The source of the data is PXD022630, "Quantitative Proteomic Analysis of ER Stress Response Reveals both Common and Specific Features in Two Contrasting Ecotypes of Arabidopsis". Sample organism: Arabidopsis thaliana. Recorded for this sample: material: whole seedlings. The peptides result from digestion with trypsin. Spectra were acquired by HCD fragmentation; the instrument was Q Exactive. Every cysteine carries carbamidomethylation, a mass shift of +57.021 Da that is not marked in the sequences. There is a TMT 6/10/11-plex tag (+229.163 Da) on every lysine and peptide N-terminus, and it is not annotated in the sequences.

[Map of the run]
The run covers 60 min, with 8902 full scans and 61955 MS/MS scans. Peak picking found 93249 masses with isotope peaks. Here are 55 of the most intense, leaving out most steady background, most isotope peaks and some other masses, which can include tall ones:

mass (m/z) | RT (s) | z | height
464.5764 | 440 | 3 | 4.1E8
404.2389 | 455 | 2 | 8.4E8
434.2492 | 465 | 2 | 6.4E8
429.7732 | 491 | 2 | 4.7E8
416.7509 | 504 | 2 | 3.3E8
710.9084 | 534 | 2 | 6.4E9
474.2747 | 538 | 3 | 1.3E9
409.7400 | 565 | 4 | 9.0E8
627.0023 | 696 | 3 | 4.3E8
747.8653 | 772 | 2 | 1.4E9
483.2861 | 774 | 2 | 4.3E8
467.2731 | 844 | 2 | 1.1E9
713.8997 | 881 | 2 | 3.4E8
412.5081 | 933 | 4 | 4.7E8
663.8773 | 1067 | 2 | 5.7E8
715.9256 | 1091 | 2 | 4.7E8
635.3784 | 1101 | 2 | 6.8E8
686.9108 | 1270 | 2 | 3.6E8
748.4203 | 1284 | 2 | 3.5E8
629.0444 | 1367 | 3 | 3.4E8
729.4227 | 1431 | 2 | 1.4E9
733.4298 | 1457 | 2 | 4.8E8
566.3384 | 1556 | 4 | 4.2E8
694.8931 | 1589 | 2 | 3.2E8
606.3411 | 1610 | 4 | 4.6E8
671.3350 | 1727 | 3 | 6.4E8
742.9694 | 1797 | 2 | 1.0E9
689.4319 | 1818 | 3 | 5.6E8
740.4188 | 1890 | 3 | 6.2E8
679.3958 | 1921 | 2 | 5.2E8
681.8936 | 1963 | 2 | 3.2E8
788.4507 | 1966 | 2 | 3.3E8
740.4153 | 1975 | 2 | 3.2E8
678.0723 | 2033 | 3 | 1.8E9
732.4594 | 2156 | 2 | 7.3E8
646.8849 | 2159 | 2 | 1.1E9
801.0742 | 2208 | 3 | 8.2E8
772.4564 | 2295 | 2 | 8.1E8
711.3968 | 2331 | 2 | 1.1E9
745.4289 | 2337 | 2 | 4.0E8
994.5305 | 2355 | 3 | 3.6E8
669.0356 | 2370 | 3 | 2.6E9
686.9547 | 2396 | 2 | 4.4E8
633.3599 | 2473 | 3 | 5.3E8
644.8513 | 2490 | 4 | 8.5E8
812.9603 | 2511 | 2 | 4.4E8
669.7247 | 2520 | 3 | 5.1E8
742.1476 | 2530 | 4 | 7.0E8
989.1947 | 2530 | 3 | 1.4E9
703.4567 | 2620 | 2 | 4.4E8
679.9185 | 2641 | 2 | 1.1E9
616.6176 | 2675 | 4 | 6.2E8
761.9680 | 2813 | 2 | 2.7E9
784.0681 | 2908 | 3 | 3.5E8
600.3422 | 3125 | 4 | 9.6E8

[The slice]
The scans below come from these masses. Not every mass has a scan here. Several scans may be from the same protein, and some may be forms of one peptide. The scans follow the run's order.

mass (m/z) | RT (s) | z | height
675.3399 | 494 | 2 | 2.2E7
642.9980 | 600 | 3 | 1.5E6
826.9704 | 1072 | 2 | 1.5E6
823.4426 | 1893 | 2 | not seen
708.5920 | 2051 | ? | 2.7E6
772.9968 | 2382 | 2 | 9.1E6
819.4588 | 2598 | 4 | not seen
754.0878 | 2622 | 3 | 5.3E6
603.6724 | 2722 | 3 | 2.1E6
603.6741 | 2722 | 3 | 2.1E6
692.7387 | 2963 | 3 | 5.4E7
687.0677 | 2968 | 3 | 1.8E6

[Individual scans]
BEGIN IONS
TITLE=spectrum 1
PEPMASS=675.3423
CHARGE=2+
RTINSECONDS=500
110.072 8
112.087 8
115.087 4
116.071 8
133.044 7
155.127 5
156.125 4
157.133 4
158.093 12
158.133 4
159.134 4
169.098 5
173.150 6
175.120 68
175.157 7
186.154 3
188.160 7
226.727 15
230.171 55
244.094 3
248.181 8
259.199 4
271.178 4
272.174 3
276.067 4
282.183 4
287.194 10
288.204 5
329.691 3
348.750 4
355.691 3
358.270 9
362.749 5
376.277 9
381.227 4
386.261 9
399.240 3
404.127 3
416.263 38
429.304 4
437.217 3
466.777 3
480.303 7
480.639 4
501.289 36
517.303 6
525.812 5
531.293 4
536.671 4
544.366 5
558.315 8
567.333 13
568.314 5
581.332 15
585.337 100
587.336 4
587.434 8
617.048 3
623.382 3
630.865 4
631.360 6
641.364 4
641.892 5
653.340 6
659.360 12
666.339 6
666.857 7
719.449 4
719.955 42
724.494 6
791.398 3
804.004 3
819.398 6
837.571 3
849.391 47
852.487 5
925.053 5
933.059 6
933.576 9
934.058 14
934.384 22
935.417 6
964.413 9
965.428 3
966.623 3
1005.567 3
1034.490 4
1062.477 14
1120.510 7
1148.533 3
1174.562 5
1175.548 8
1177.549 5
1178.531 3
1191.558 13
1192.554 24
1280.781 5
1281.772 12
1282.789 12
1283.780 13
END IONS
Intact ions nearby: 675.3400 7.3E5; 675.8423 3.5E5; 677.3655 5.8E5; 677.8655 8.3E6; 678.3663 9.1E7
Fragment ions: 112.087 (R-NH3 immonium) | 133.044 (C(cam) immonium) | 158.093 (y1-NH3) | 175.120 (y1) | 230.171 (whole tag) | 259.199 (a1) | 271.178 (y2-NH3) | 287.194 (b1) | 288.204 (y2) | 358.270 (a2) | 386.261 (b2) | 399.240 (y3-NH3) | 404.127 (internal CDQ) | 416.263 (y3) | 501.289 (b3) | 531.293 (y4) | 558.315 (b4) | 631.360 (a5) | 659.360 (b5) | 666.339 (prec-H2O(2+)) | 791.398 (a6) | 819.398 (b6) | 849.391 (y7) | 964.413 (y8) | 965.428 (y8 iso1) | 1034.490 (a8) | 1062.477 (b8) | 1175.548 (b9)
Call: GVDGTCDQIR (prob. 99%)
Source protein: Cysteine proteinase RD21A (RD21A, P43297)

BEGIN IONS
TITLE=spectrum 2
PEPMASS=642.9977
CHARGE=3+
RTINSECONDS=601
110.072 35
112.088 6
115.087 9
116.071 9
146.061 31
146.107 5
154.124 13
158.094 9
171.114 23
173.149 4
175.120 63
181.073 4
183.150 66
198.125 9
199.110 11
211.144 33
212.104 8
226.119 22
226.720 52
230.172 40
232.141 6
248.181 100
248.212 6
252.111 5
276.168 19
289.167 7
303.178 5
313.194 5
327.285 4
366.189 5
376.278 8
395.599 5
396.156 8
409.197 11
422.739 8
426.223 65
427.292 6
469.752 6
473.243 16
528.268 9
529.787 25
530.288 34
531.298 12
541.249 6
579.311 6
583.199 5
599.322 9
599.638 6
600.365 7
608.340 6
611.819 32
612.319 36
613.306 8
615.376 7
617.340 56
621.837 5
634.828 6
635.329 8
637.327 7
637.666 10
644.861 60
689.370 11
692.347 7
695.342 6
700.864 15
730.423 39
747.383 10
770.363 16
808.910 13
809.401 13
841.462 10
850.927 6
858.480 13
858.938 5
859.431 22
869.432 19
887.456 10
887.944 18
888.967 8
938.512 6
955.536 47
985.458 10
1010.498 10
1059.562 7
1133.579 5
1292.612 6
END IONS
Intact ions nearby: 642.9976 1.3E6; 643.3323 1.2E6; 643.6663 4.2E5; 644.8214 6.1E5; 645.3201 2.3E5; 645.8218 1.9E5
Fragment ions: -
Call: none found

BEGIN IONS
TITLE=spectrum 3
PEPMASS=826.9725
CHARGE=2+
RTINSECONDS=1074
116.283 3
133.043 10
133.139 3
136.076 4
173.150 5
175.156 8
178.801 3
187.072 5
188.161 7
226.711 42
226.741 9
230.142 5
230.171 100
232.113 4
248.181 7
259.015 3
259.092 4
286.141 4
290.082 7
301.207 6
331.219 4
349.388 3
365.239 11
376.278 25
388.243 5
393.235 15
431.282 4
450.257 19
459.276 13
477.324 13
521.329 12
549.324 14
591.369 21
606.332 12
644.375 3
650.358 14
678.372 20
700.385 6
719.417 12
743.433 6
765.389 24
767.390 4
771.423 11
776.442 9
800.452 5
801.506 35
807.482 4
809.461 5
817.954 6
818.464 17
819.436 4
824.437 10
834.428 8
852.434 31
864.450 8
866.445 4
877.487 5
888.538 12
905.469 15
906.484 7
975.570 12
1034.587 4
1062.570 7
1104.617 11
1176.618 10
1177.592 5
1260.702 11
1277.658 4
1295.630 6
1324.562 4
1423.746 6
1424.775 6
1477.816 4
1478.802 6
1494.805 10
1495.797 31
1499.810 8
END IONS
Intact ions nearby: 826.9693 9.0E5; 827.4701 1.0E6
Fragment ions: 136.076 (Y immonium) | 230.171 (whole tag) | 286.141 (internal GVE) | 365.239 (a1) | 376.278 (y1) | 393.235 (b1) | 450.257 (b2) | 477.324 (y2) | 521.329 (a3) | 549.324 (b3) | 591.369 (y3) | 678.372 (b4) | 801.506 (y5) | 818.464 (prec-NH3(2+)) | 824.437 (a6) | 834.428 (b6-H2O) | 852.434 (b6) | 888.538 (y6) | 975.570 (y7) | 1034.587 (a8) | 1062.570 (b8) | 1104.617 (y8) | 1176.618 (b9) | 1260.702 (y10) | 1277.658 (b10)
Call: YGVESSPINTK (prob. 99%)
Source protein: Arogenate dehydrogenase 2, chloroplastic (TYRAAT2, Q9LMR3)

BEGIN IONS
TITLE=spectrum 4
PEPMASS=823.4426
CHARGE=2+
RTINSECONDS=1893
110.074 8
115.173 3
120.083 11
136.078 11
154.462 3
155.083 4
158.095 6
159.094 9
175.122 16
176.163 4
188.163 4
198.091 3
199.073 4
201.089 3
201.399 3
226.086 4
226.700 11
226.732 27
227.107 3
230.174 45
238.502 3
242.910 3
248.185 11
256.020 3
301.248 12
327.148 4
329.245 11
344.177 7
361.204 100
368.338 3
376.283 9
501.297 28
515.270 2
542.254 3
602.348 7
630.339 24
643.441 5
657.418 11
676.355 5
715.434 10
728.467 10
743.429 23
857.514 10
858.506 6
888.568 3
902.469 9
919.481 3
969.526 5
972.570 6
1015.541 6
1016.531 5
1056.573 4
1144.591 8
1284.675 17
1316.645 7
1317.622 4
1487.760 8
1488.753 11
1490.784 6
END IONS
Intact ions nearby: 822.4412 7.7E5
Fragment ions: 158.095 (y1-NH3) | 159.094 (W immonium) | 175.122 (y1) | 227.107 (internal PE) | 230.174 (whole tag) | 301.248 (a1) | 329.245 (b1) | 344.177 (y2-NH3) | 361.204 (y2) | 501.297 (b3) | 542.254 (internal PESID) | 602.348 (a4) | 630.339 (b4) | 676.355 (y5) | 715.434 (a5) | 743.429 (b5) | 902.469 (y7) | 969.526 (b7) | 1015.541 (y8) | 1016.531 (y8 iso1) | 1056.573 (b8) | 1144.591 (y9) | 1284.675 (b10) | 1316.645 (y11)
Call: VGDELPESIDWR with an M+1 precursor (prob. 99%)
Source protein: Cysteine proteinase RD21A (RD21A, P43297)

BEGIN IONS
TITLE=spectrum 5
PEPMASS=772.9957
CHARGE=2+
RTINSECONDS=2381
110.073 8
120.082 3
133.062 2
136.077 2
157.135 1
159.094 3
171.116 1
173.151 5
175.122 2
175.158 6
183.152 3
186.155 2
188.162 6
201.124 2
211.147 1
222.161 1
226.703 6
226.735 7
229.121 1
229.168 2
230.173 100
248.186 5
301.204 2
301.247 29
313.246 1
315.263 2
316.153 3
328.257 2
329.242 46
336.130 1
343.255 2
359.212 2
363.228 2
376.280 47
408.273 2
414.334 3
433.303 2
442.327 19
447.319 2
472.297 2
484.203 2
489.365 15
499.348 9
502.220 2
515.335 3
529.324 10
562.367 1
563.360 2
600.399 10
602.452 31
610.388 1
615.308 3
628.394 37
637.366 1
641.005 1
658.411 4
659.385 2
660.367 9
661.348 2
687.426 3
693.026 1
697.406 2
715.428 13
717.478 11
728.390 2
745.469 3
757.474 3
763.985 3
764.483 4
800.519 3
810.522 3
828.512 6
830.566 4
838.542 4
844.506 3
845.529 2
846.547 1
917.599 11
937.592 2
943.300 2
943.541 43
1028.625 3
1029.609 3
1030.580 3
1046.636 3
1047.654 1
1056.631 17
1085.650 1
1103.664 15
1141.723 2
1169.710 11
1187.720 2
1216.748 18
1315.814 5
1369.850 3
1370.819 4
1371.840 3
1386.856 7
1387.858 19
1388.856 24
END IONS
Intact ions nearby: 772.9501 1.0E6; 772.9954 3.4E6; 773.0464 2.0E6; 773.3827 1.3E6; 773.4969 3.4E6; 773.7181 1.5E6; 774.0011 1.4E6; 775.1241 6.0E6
Fragment ions: 171.116 (internal LG) | 201.124 (internal SL) | 229.121 (internal LD) | 230.173 (whole tag) | 301.247 (a1) | 316.153 (internal SLD) | 329.242 (b1) | 376.280 (y1) | 414.334 (a2) | 442.327 (b2) | 489.365 (y2) | 499.348 (b3) | 600.399 (a4) | 602.452 (y3) | 610.388 (b4-H2O) | 628.394 (b4) | 687.426 (a5) | 715.428 (b5) | 717.478 (y4) | 763.985 (prec-H2O(2+)) | 764.483 (prec-NH3(2+)) | 800.519 (a6) | 828.512 (b6) | 830.566 (y5) | 917.599 (y6) | 943.541 (b7) | 1028.625 (y7-H2O) | 1029.609 (y7-NH3) | 1046.636 (y7) | 1047.654 (y7 iso1) | 1056.631 (b8) | 1085.650 (y8-H2O) | 1103.664 (y8) | 1141.723 (a9) | 1169.710 (b9) | 1216.748 (y9)
Call: VLGESLDLIK (prob. 99%)
Source protein: glutathione transferase (AXX17_At3g49590, A0A178VGP5)

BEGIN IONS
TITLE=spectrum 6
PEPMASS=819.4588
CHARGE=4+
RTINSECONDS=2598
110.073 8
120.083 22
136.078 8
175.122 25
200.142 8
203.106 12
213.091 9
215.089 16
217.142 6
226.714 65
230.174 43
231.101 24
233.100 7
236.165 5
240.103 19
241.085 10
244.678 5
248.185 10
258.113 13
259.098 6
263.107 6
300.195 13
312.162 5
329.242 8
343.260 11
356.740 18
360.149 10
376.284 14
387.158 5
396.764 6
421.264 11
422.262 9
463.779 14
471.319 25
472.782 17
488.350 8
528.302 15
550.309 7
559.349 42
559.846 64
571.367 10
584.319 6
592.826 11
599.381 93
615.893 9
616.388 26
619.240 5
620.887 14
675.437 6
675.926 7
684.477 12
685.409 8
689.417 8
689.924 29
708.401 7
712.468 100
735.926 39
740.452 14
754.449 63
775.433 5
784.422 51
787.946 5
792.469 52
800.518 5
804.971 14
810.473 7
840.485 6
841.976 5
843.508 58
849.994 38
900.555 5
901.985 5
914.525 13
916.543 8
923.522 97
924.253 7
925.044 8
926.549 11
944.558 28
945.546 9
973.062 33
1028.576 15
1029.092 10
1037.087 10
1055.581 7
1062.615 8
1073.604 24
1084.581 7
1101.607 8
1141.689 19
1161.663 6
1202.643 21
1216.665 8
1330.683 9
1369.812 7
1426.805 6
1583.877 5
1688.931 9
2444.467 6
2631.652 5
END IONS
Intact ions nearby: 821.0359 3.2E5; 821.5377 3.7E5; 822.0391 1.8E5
Fragment ions: 110.073 (H immonium) | 120.083 (F immonium) | 175.122 (y1) | 203.106 (internal TE-CO) | 213.091 (internal TE-H2O) | 215.089 (internal MT-H2O) | 230.174 (whole tag) | 231.101 (internal TE) | 233.100 (internal MT) | 240.103 (internal EQ-H2O) | 241.085 (internal EE-H2O) | 258.113 (internal EQ) | 259.098 (internal EE) | 263.107 (internal FD) | 343.260 (b1) | 360.149 (internal TEE) | 387.158 (internal EEQ) | 421.264 (y3) | 471.319 (b2) | 550.309 (y4) | 599.381 (b3) | 620.887 (y8(2+)) | 684.477 (a4) | 685.409 (y9(2+)) | 712.468 (b4) | 735.926 (y10(2+)) | 784.422 (y6) | 792.469 (y11(2+)) | 843.508 (b5) | 849.994 (y12(2+)) | 914.525 (y13-H2O(2+)) | 923.522 (y13(2+)) | 926.549 (b6-H2O) | 944.558 (b6) | 945.546 (b6 iso1) | 973.062 (y14(2+)) | 1028.576 (y15-NH3(2+)) | 1029.092 (y15-NH3(2+) iso1) | 1037.087 (y15(2+)) | 1055.581 (b7-H2O) | 1073.604 (b7) | 1101.607 (y16(2+)) | 1141.689 (y7) | 1202.643 (b8) | 1216.665 (y18(2+)) | 1369.812 (y9)
Call: LQQLMTEEQVFDLTEVKPHEFVR (prob. 99%)
Source protein: Diacylglycerol kinase 7 (DGK7, F4JQ95)

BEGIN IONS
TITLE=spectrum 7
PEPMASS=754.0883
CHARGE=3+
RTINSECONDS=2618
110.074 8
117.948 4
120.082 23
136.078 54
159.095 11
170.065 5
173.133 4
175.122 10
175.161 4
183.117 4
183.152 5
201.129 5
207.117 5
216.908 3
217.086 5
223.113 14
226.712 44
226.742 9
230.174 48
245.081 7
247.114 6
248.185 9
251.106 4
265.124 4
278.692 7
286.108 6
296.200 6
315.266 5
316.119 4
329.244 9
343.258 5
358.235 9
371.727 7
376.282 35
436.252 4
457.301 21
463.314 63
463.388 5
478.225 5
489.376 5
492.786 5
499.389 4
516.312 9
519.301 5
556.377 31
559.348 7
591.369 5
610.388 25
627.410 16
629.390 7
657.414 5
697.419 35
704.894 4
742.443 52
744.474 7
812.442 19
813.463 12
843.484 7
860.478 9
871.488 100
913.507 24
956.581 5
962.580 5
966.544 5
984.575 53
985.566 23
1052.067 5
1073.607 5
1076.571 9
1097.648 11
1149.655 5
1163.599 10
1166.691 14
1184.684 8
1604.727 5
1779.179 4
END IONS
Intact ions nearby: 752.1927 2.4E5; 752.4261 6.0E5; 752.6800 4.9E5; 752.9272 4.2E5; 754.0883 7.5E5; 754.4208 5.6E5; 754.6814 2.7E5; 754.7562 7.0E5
Fragment ions: 120.082 (F immonium) | 136.078 (Y immonium) | 173.133 (internal LS-CO) | 183.117 (internal LS-H2O) | 201.129 (internal LS) | 217.086 (internal TD) | 223.113 (internal SY-CO) | 230.174 (whole tag) | 245.081 (internal DE) | 247.114 (internal YT-H2O) | 251.106 (internal SY) | 265.124 (internal YT) | 316.119 (internal ADE) | 358.235 (b1) | 376.282 (y1) | 457.301 (b2) | 463.314 (y2) | 556.377 (b3) | 610.388 (y3) | 627.410 (b4) | 697.419 (y4) | 742.443 (b5) | 812.442 (y5) | 843.484 (a6) | 871.488 (b6) | 913.507 (y6) | 956.581 (a7) | 984.575 (b7) | 985.566 (b7 iso1) | 1076.571 (y7) | 1097.648 (b8) | 1163.599 (y8) | 1166.691 (b9-H2O) | 1184.684 (b9)
Call: QVVADELLSYTDSFSK (prob. 99%)
Source protein: glutathione transferase (AXX17_At3g49590, A0A178VGP5)

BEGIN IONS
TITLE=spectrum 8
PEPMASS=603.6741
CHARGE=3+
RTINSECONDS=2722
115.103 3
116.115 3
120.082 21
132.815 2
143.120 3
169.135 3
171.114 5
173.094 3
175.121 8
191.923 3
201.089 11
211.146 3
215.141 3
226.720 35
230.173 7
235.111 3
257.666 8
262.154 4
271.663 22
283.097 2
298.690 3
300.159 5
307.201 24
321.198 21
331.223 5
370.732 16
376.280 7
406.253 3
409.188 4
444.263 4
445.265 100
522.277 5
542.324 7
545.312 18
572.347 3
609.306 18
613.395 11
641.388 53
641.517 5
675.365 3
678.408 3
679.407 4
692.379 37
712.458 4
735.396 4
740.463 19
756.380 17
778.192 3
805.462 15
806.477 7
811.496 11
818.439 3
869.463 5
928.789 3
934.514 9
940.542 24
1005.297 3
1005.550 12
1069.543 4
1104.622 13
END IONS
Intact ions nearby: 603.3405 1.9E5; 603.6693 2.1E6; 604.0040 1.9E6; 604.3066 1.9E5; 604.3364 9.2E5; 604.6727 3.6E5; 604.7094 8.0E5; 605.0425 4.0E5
Fragment ions: 120.082 (F immonium) | 143.120 (internal VA-CO) | 171.114 (internal VA) | 173.094 (internal AE-CO) | 175.121 (y1) | 201.089 (internal AE) | 230.173 (whole tag) | 235.111 (internal FS) | 262.154 (y2) | 300.159 (internal VAE) | 331.223 (b1) | 409.188 (y3) | 445.265 (b2) | 522.277 (y4) | 542.324 (b3) | 545.312 (y5-CH4SO) | 609.306 (y5) | 613.395 (a4) | 641.388 (b4) | 692.379 (y6-CH4SO) | 712.458 (a5) | 740.463 (b5) | 756.380 (y6) | 805.462 (y7-CH4SO) | 806.477 (y7-CH4SO iso1) | 811.496 (b6) | 869.463 (y7) | 934.514 (y8-CH4SO) | 940.542 (b7) | 1005.550 (y9-CH4SO) | 1069.543 (y9) | 1104.622 (y10-CH4SO)
Call: TNPVVAEIFSLM(+15.99)SR (prob. 99%)
Source protein: Magnesium-protoporphyrin IX monomethyl ester [oxidative] cyclase, chloroplastic (CRD1, Q9M591)

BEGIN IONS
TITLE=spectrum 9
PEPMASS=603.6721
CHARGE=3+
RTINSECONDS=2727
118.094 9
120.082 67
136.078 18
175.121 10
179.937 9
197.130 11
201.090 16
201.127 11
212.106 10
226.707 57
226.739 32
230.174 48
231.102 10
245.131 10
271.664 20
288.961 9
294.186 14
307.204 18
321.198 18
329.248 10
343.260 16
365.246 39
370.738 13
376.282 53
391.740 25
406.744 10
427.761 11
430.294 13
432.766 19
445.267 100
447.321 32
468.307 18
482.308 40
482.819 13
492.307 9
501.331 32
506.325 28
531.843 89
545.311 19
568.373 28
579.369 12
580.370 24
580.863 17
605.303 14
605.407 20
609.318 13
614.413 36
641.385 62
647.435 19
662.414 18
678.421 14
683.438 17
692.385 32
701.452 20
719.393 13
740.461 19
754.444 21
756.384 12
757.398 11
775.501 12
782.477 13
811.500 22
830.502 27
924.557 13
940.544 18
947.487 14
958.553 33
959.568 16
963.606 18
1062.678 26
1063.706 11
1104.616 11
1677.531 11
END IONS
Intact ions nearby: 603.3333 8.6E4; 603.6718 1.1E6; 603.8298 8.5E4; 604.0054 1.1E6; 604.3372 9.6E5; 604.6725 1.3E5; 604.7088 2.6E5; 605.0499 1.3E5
The same precursor as scan 8 and at about the same time. Shared peaks include scan 8's b2, b4, b5, b6, b7, y1 and y6.
Fragment ions: 120.082 (F immonium) | 175.121 (y1) | 230.174 (whole tag) | 245.131 (y2-NH3) | 445.267 (b2) | 545.311 (y5-CH4SO) | 641.385 (b4) | 692.385 (y6-CH4SO) | 740.461 (b5) | 756.384 (y6) | 757.398 (y6 iso1) | 811.500 (b6) | 940.544 (b7) | 1104.616 (y10-CH4SO)
Call: TNPVVAEIFSLM(+15.99)SR (prob. 99%)
Source protein: Magnesium-protoporphyrin IX monomethyl ester [oxidative] cyclase, chloroplastic (CRD1, Q9M591)

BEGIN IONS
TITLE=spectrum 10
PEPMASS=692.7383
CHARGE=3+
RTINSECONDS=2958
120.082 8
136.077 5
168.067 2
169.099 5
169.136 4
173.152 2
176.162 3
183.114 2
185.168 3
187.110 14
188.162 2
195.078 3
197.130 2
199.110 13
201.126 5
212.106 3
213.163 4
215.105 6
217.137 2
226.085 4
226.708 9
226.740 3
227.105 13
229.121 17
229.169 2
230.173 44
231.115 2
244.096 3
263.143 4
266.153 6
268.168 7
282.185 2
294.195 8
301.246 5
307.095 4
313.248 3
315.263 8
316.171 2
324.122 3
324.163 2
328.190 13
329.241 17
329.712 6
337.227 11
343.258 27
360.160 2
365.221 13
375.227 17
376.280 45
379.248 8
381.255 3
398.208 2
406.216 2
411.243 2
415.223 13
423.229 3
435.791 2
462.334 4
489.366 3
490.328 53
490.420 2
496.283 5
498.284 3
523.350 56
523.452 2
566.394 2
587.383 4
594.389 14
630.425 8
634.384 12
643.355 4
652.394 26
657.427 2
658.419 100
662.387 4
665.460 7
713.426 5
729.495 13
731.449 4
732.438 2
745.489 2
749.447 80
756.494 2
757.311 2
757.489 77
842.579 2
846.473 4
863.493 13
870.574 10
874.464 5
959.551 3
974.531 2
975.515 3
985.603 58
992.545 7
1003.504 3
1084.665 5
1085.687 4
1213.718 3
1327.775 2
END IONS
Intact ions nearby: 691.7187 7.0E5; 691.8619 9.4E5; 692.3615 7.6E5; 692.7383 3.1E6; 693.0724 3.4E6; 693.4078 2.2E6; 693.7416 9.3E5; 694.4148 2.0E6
Fragment ions: 120.082 (F immonium) | 169.099 (internal PA) | 185.168 (internal VL-CO) | 187.110 (internal DV-CO) | 199.110 (internal PE-CO) | 201.126 (internal LD-CO) | 212.106 (internal NP) | 213.163 (internal VL) | 215.105 (internal DV) | 226.085 (internal EN-H2O) | 227.105 (internal PE) | 229.121 (internal LD) | 230.173 (whole tag) | 244.096 (internal EN) | 268.168 (internal PAV) | 315.263 (a1) | 316.171 (internal FPA) | 328.190 (internal VLD) | 343.258 (b1) | 375.227 (y4(2+)) | 376.280 (y1) | 381.255 (internal PAVL) | 462.334 (a2) | 490.328 (b2) | 496.283 (internal PAVLD) | 523.350 (y2) | 587.383 (b3) | 630.425 (a4) | 634.384 (y3-H2O) | 652.394 (y3) | 658.419 (b4) | 729.495 (a5) | 749.447 (y4) | 757.489 (b5) | 842.579 (a6) | 846.473 (y5-NH3) | 863.493 (y5) | 870.574 (b6) | 974.531 (y6-H2O) | 975.515 (y6-NH3) | 985.603 (b7) | 992.545 (y6) | 1084.665 (b8) | 1213.718 (b9)
Call: IFPAVLDVENPEFK (prob. 99%)
Source protein: Magnesium-protoporphyrin IX monomethyl ester [oxidative] cyclase, chloroplastic (CRD1, Q9M591)

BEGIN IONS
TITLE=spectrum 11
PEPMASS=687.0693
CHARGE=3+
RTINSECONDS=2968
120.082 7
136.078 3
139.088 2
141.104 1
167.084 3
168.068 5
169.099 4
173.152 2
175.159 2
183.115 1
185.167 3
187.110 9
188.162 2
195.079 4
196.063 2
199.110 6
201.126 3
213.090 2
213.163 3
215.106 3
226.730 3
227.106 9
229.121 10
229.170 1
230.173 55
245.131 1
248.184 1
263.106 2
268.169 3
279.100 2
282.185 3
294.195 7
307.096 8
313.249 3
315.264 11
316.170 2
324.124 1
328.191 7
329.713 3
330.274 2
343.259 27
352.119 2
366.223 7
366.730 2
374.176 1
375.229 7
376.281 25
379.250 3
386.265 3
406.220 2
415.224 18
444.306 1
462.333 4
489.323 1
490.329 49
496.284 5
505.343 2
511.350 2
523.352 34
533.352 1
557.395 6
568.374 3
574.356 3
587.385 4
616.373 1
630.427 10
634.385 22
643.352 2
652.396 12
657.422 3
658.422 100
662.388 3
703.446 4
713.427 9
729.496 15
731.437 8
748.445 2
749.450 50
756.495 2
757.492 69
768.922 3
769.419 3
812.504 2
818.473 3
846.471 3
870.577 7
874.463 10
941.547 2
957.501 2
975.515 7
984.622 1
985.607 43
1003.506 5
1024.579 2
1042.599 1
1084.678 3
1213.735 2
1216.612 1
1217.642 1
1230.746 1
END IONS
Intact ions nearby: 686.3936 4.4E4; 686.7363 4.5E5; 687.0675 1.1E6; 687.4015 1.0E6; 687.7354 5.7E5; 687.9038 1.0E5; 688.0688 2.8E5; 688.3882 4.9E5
Against scan 10, the neutral mass is about 17.01 Da lighter. The peaks in common include scan 10's b6, b7, b8, y1, y2, y3, y4 and y4(2+). Moved by the same mass: that scan's y5 to 846.471.
Fragment ions: 120.082 (F immonium) | 141.104 (internal PA-CO) | 167.084 (internal N(-17.03)P-CO) | 169.099 (internal PA) | 185.167 (internal VL-CO) | 187.110 (internal DV-CO) | 195.079 (internal N(-17.03)P) | 199.110 (internal PE-CO) | 201.126 (internal LD-CO) | 213.163 (internal VL) | 215.106 (internal DV) | 227.106 (internal PE) | 229.121 (internal LD) | 230.173 (whole tag) | 245.131 (internal FP) | 268.169 (internal PAV) | 315.264 (a1) | 316.170 (internal FPA) | 324.124 (internal EN(-17.03)P) | 328.191 (internal VLD) | 343.259 (b1) | 366.223 (y4-H2O(2+)) | 366.730 (y4-H2O(2+) iso1) | 374.176 (internal PEF) | 375.229 (y4(2+)) | 376.281 (y1) | 415.224 (y5-NH3(2+)) | 462.333 (a2) | 490.329 (b2) | 496.284 (internal PAVLD) | 505.343 (y2-H2O) | 523.352 (y2) | 587.385 (b3) | 630.427 (a4) | 634.385 (y3-H2O) | 652.396 (y3) | 658.422 (b4) | 729.496 (a5) | 731.437 (y4-H2O) | 749.450 (y4) | 757.492 (b5) | 846.471 (y5) | 870.577 (b6) | 957.501 (y6-H2O) | 975.515 (y6) | 985.607 (b7) | 1084.678 (b8)
Call: IFPAVLDVEN(-17.03)PEFK (prob. 75%)
Source protein: Magnesium-protoporphyrin IX monomethyl ester [oxidative] cyclase, chloroplastic (CRD1, Q9M591), if the peptide is right

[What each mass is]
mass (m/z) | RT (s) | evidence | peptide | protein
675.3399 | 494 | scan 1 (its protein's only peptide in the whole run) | GVDGTCDQIR | RD21A (rests on one peptide)
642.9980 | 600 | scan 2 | unknown | -
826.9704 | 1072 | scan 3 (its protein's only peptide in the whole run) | YGVESSPINTK | TYRAAT2 (rests on one peptide)
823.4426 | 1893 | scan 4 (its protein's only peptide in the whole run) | VGDELPESIDWR with an M+1 precursor | RD21A (rests on one peptide)
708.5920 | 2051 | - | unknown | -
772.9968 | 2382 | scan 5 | VLGESLDLIK | glutathione transferase (A0A178VGP5)
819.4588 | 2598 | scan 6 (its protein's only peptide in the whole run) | LQQLMTEEQVFDLTEVKPHEFVR | DGK7 (rests on one peptide)
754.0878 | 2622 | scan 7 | QVVADELLSYTDSFSK | glutathione transferase (A0A178VGP5)
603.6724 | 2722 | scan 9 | TNPVVAEIFSLM(+15.99)SR | CRD1
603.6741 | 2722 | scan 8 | TNPVVAEIFSLM(+15.99)SR | CRD1
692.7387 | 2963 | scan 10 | IFPAVLDVENPEFK | CRD1
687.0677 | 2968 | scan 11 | IFPAVLDVEN(-17.03)PEFK (uncertain) | CRD1, if the peptide is right

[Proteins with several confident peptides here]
- Scans 1 and 4: 2 peptides of Cysteine proteinase RD21A (RD21A, P43297). These scans cover residues 133-144 and 228-237 of its 462 residues.
- Scans 5 and 7: 2 peptides of glutathione transferase (AXX17_At3g49590, A0A178VGP5). These scans cover residues 141-150 and 169-184 of its 292 residues.
- Scans 8, 9 and 10: 2 peptides of Magnesium-protoporphyrin IX monomethyl ester [oxidative] cyclase, chloroplastic (CRD1, Q9M591). These scans cover residues 160-173 and 330-343 of its 409 residues. Scan 11 may belong here too.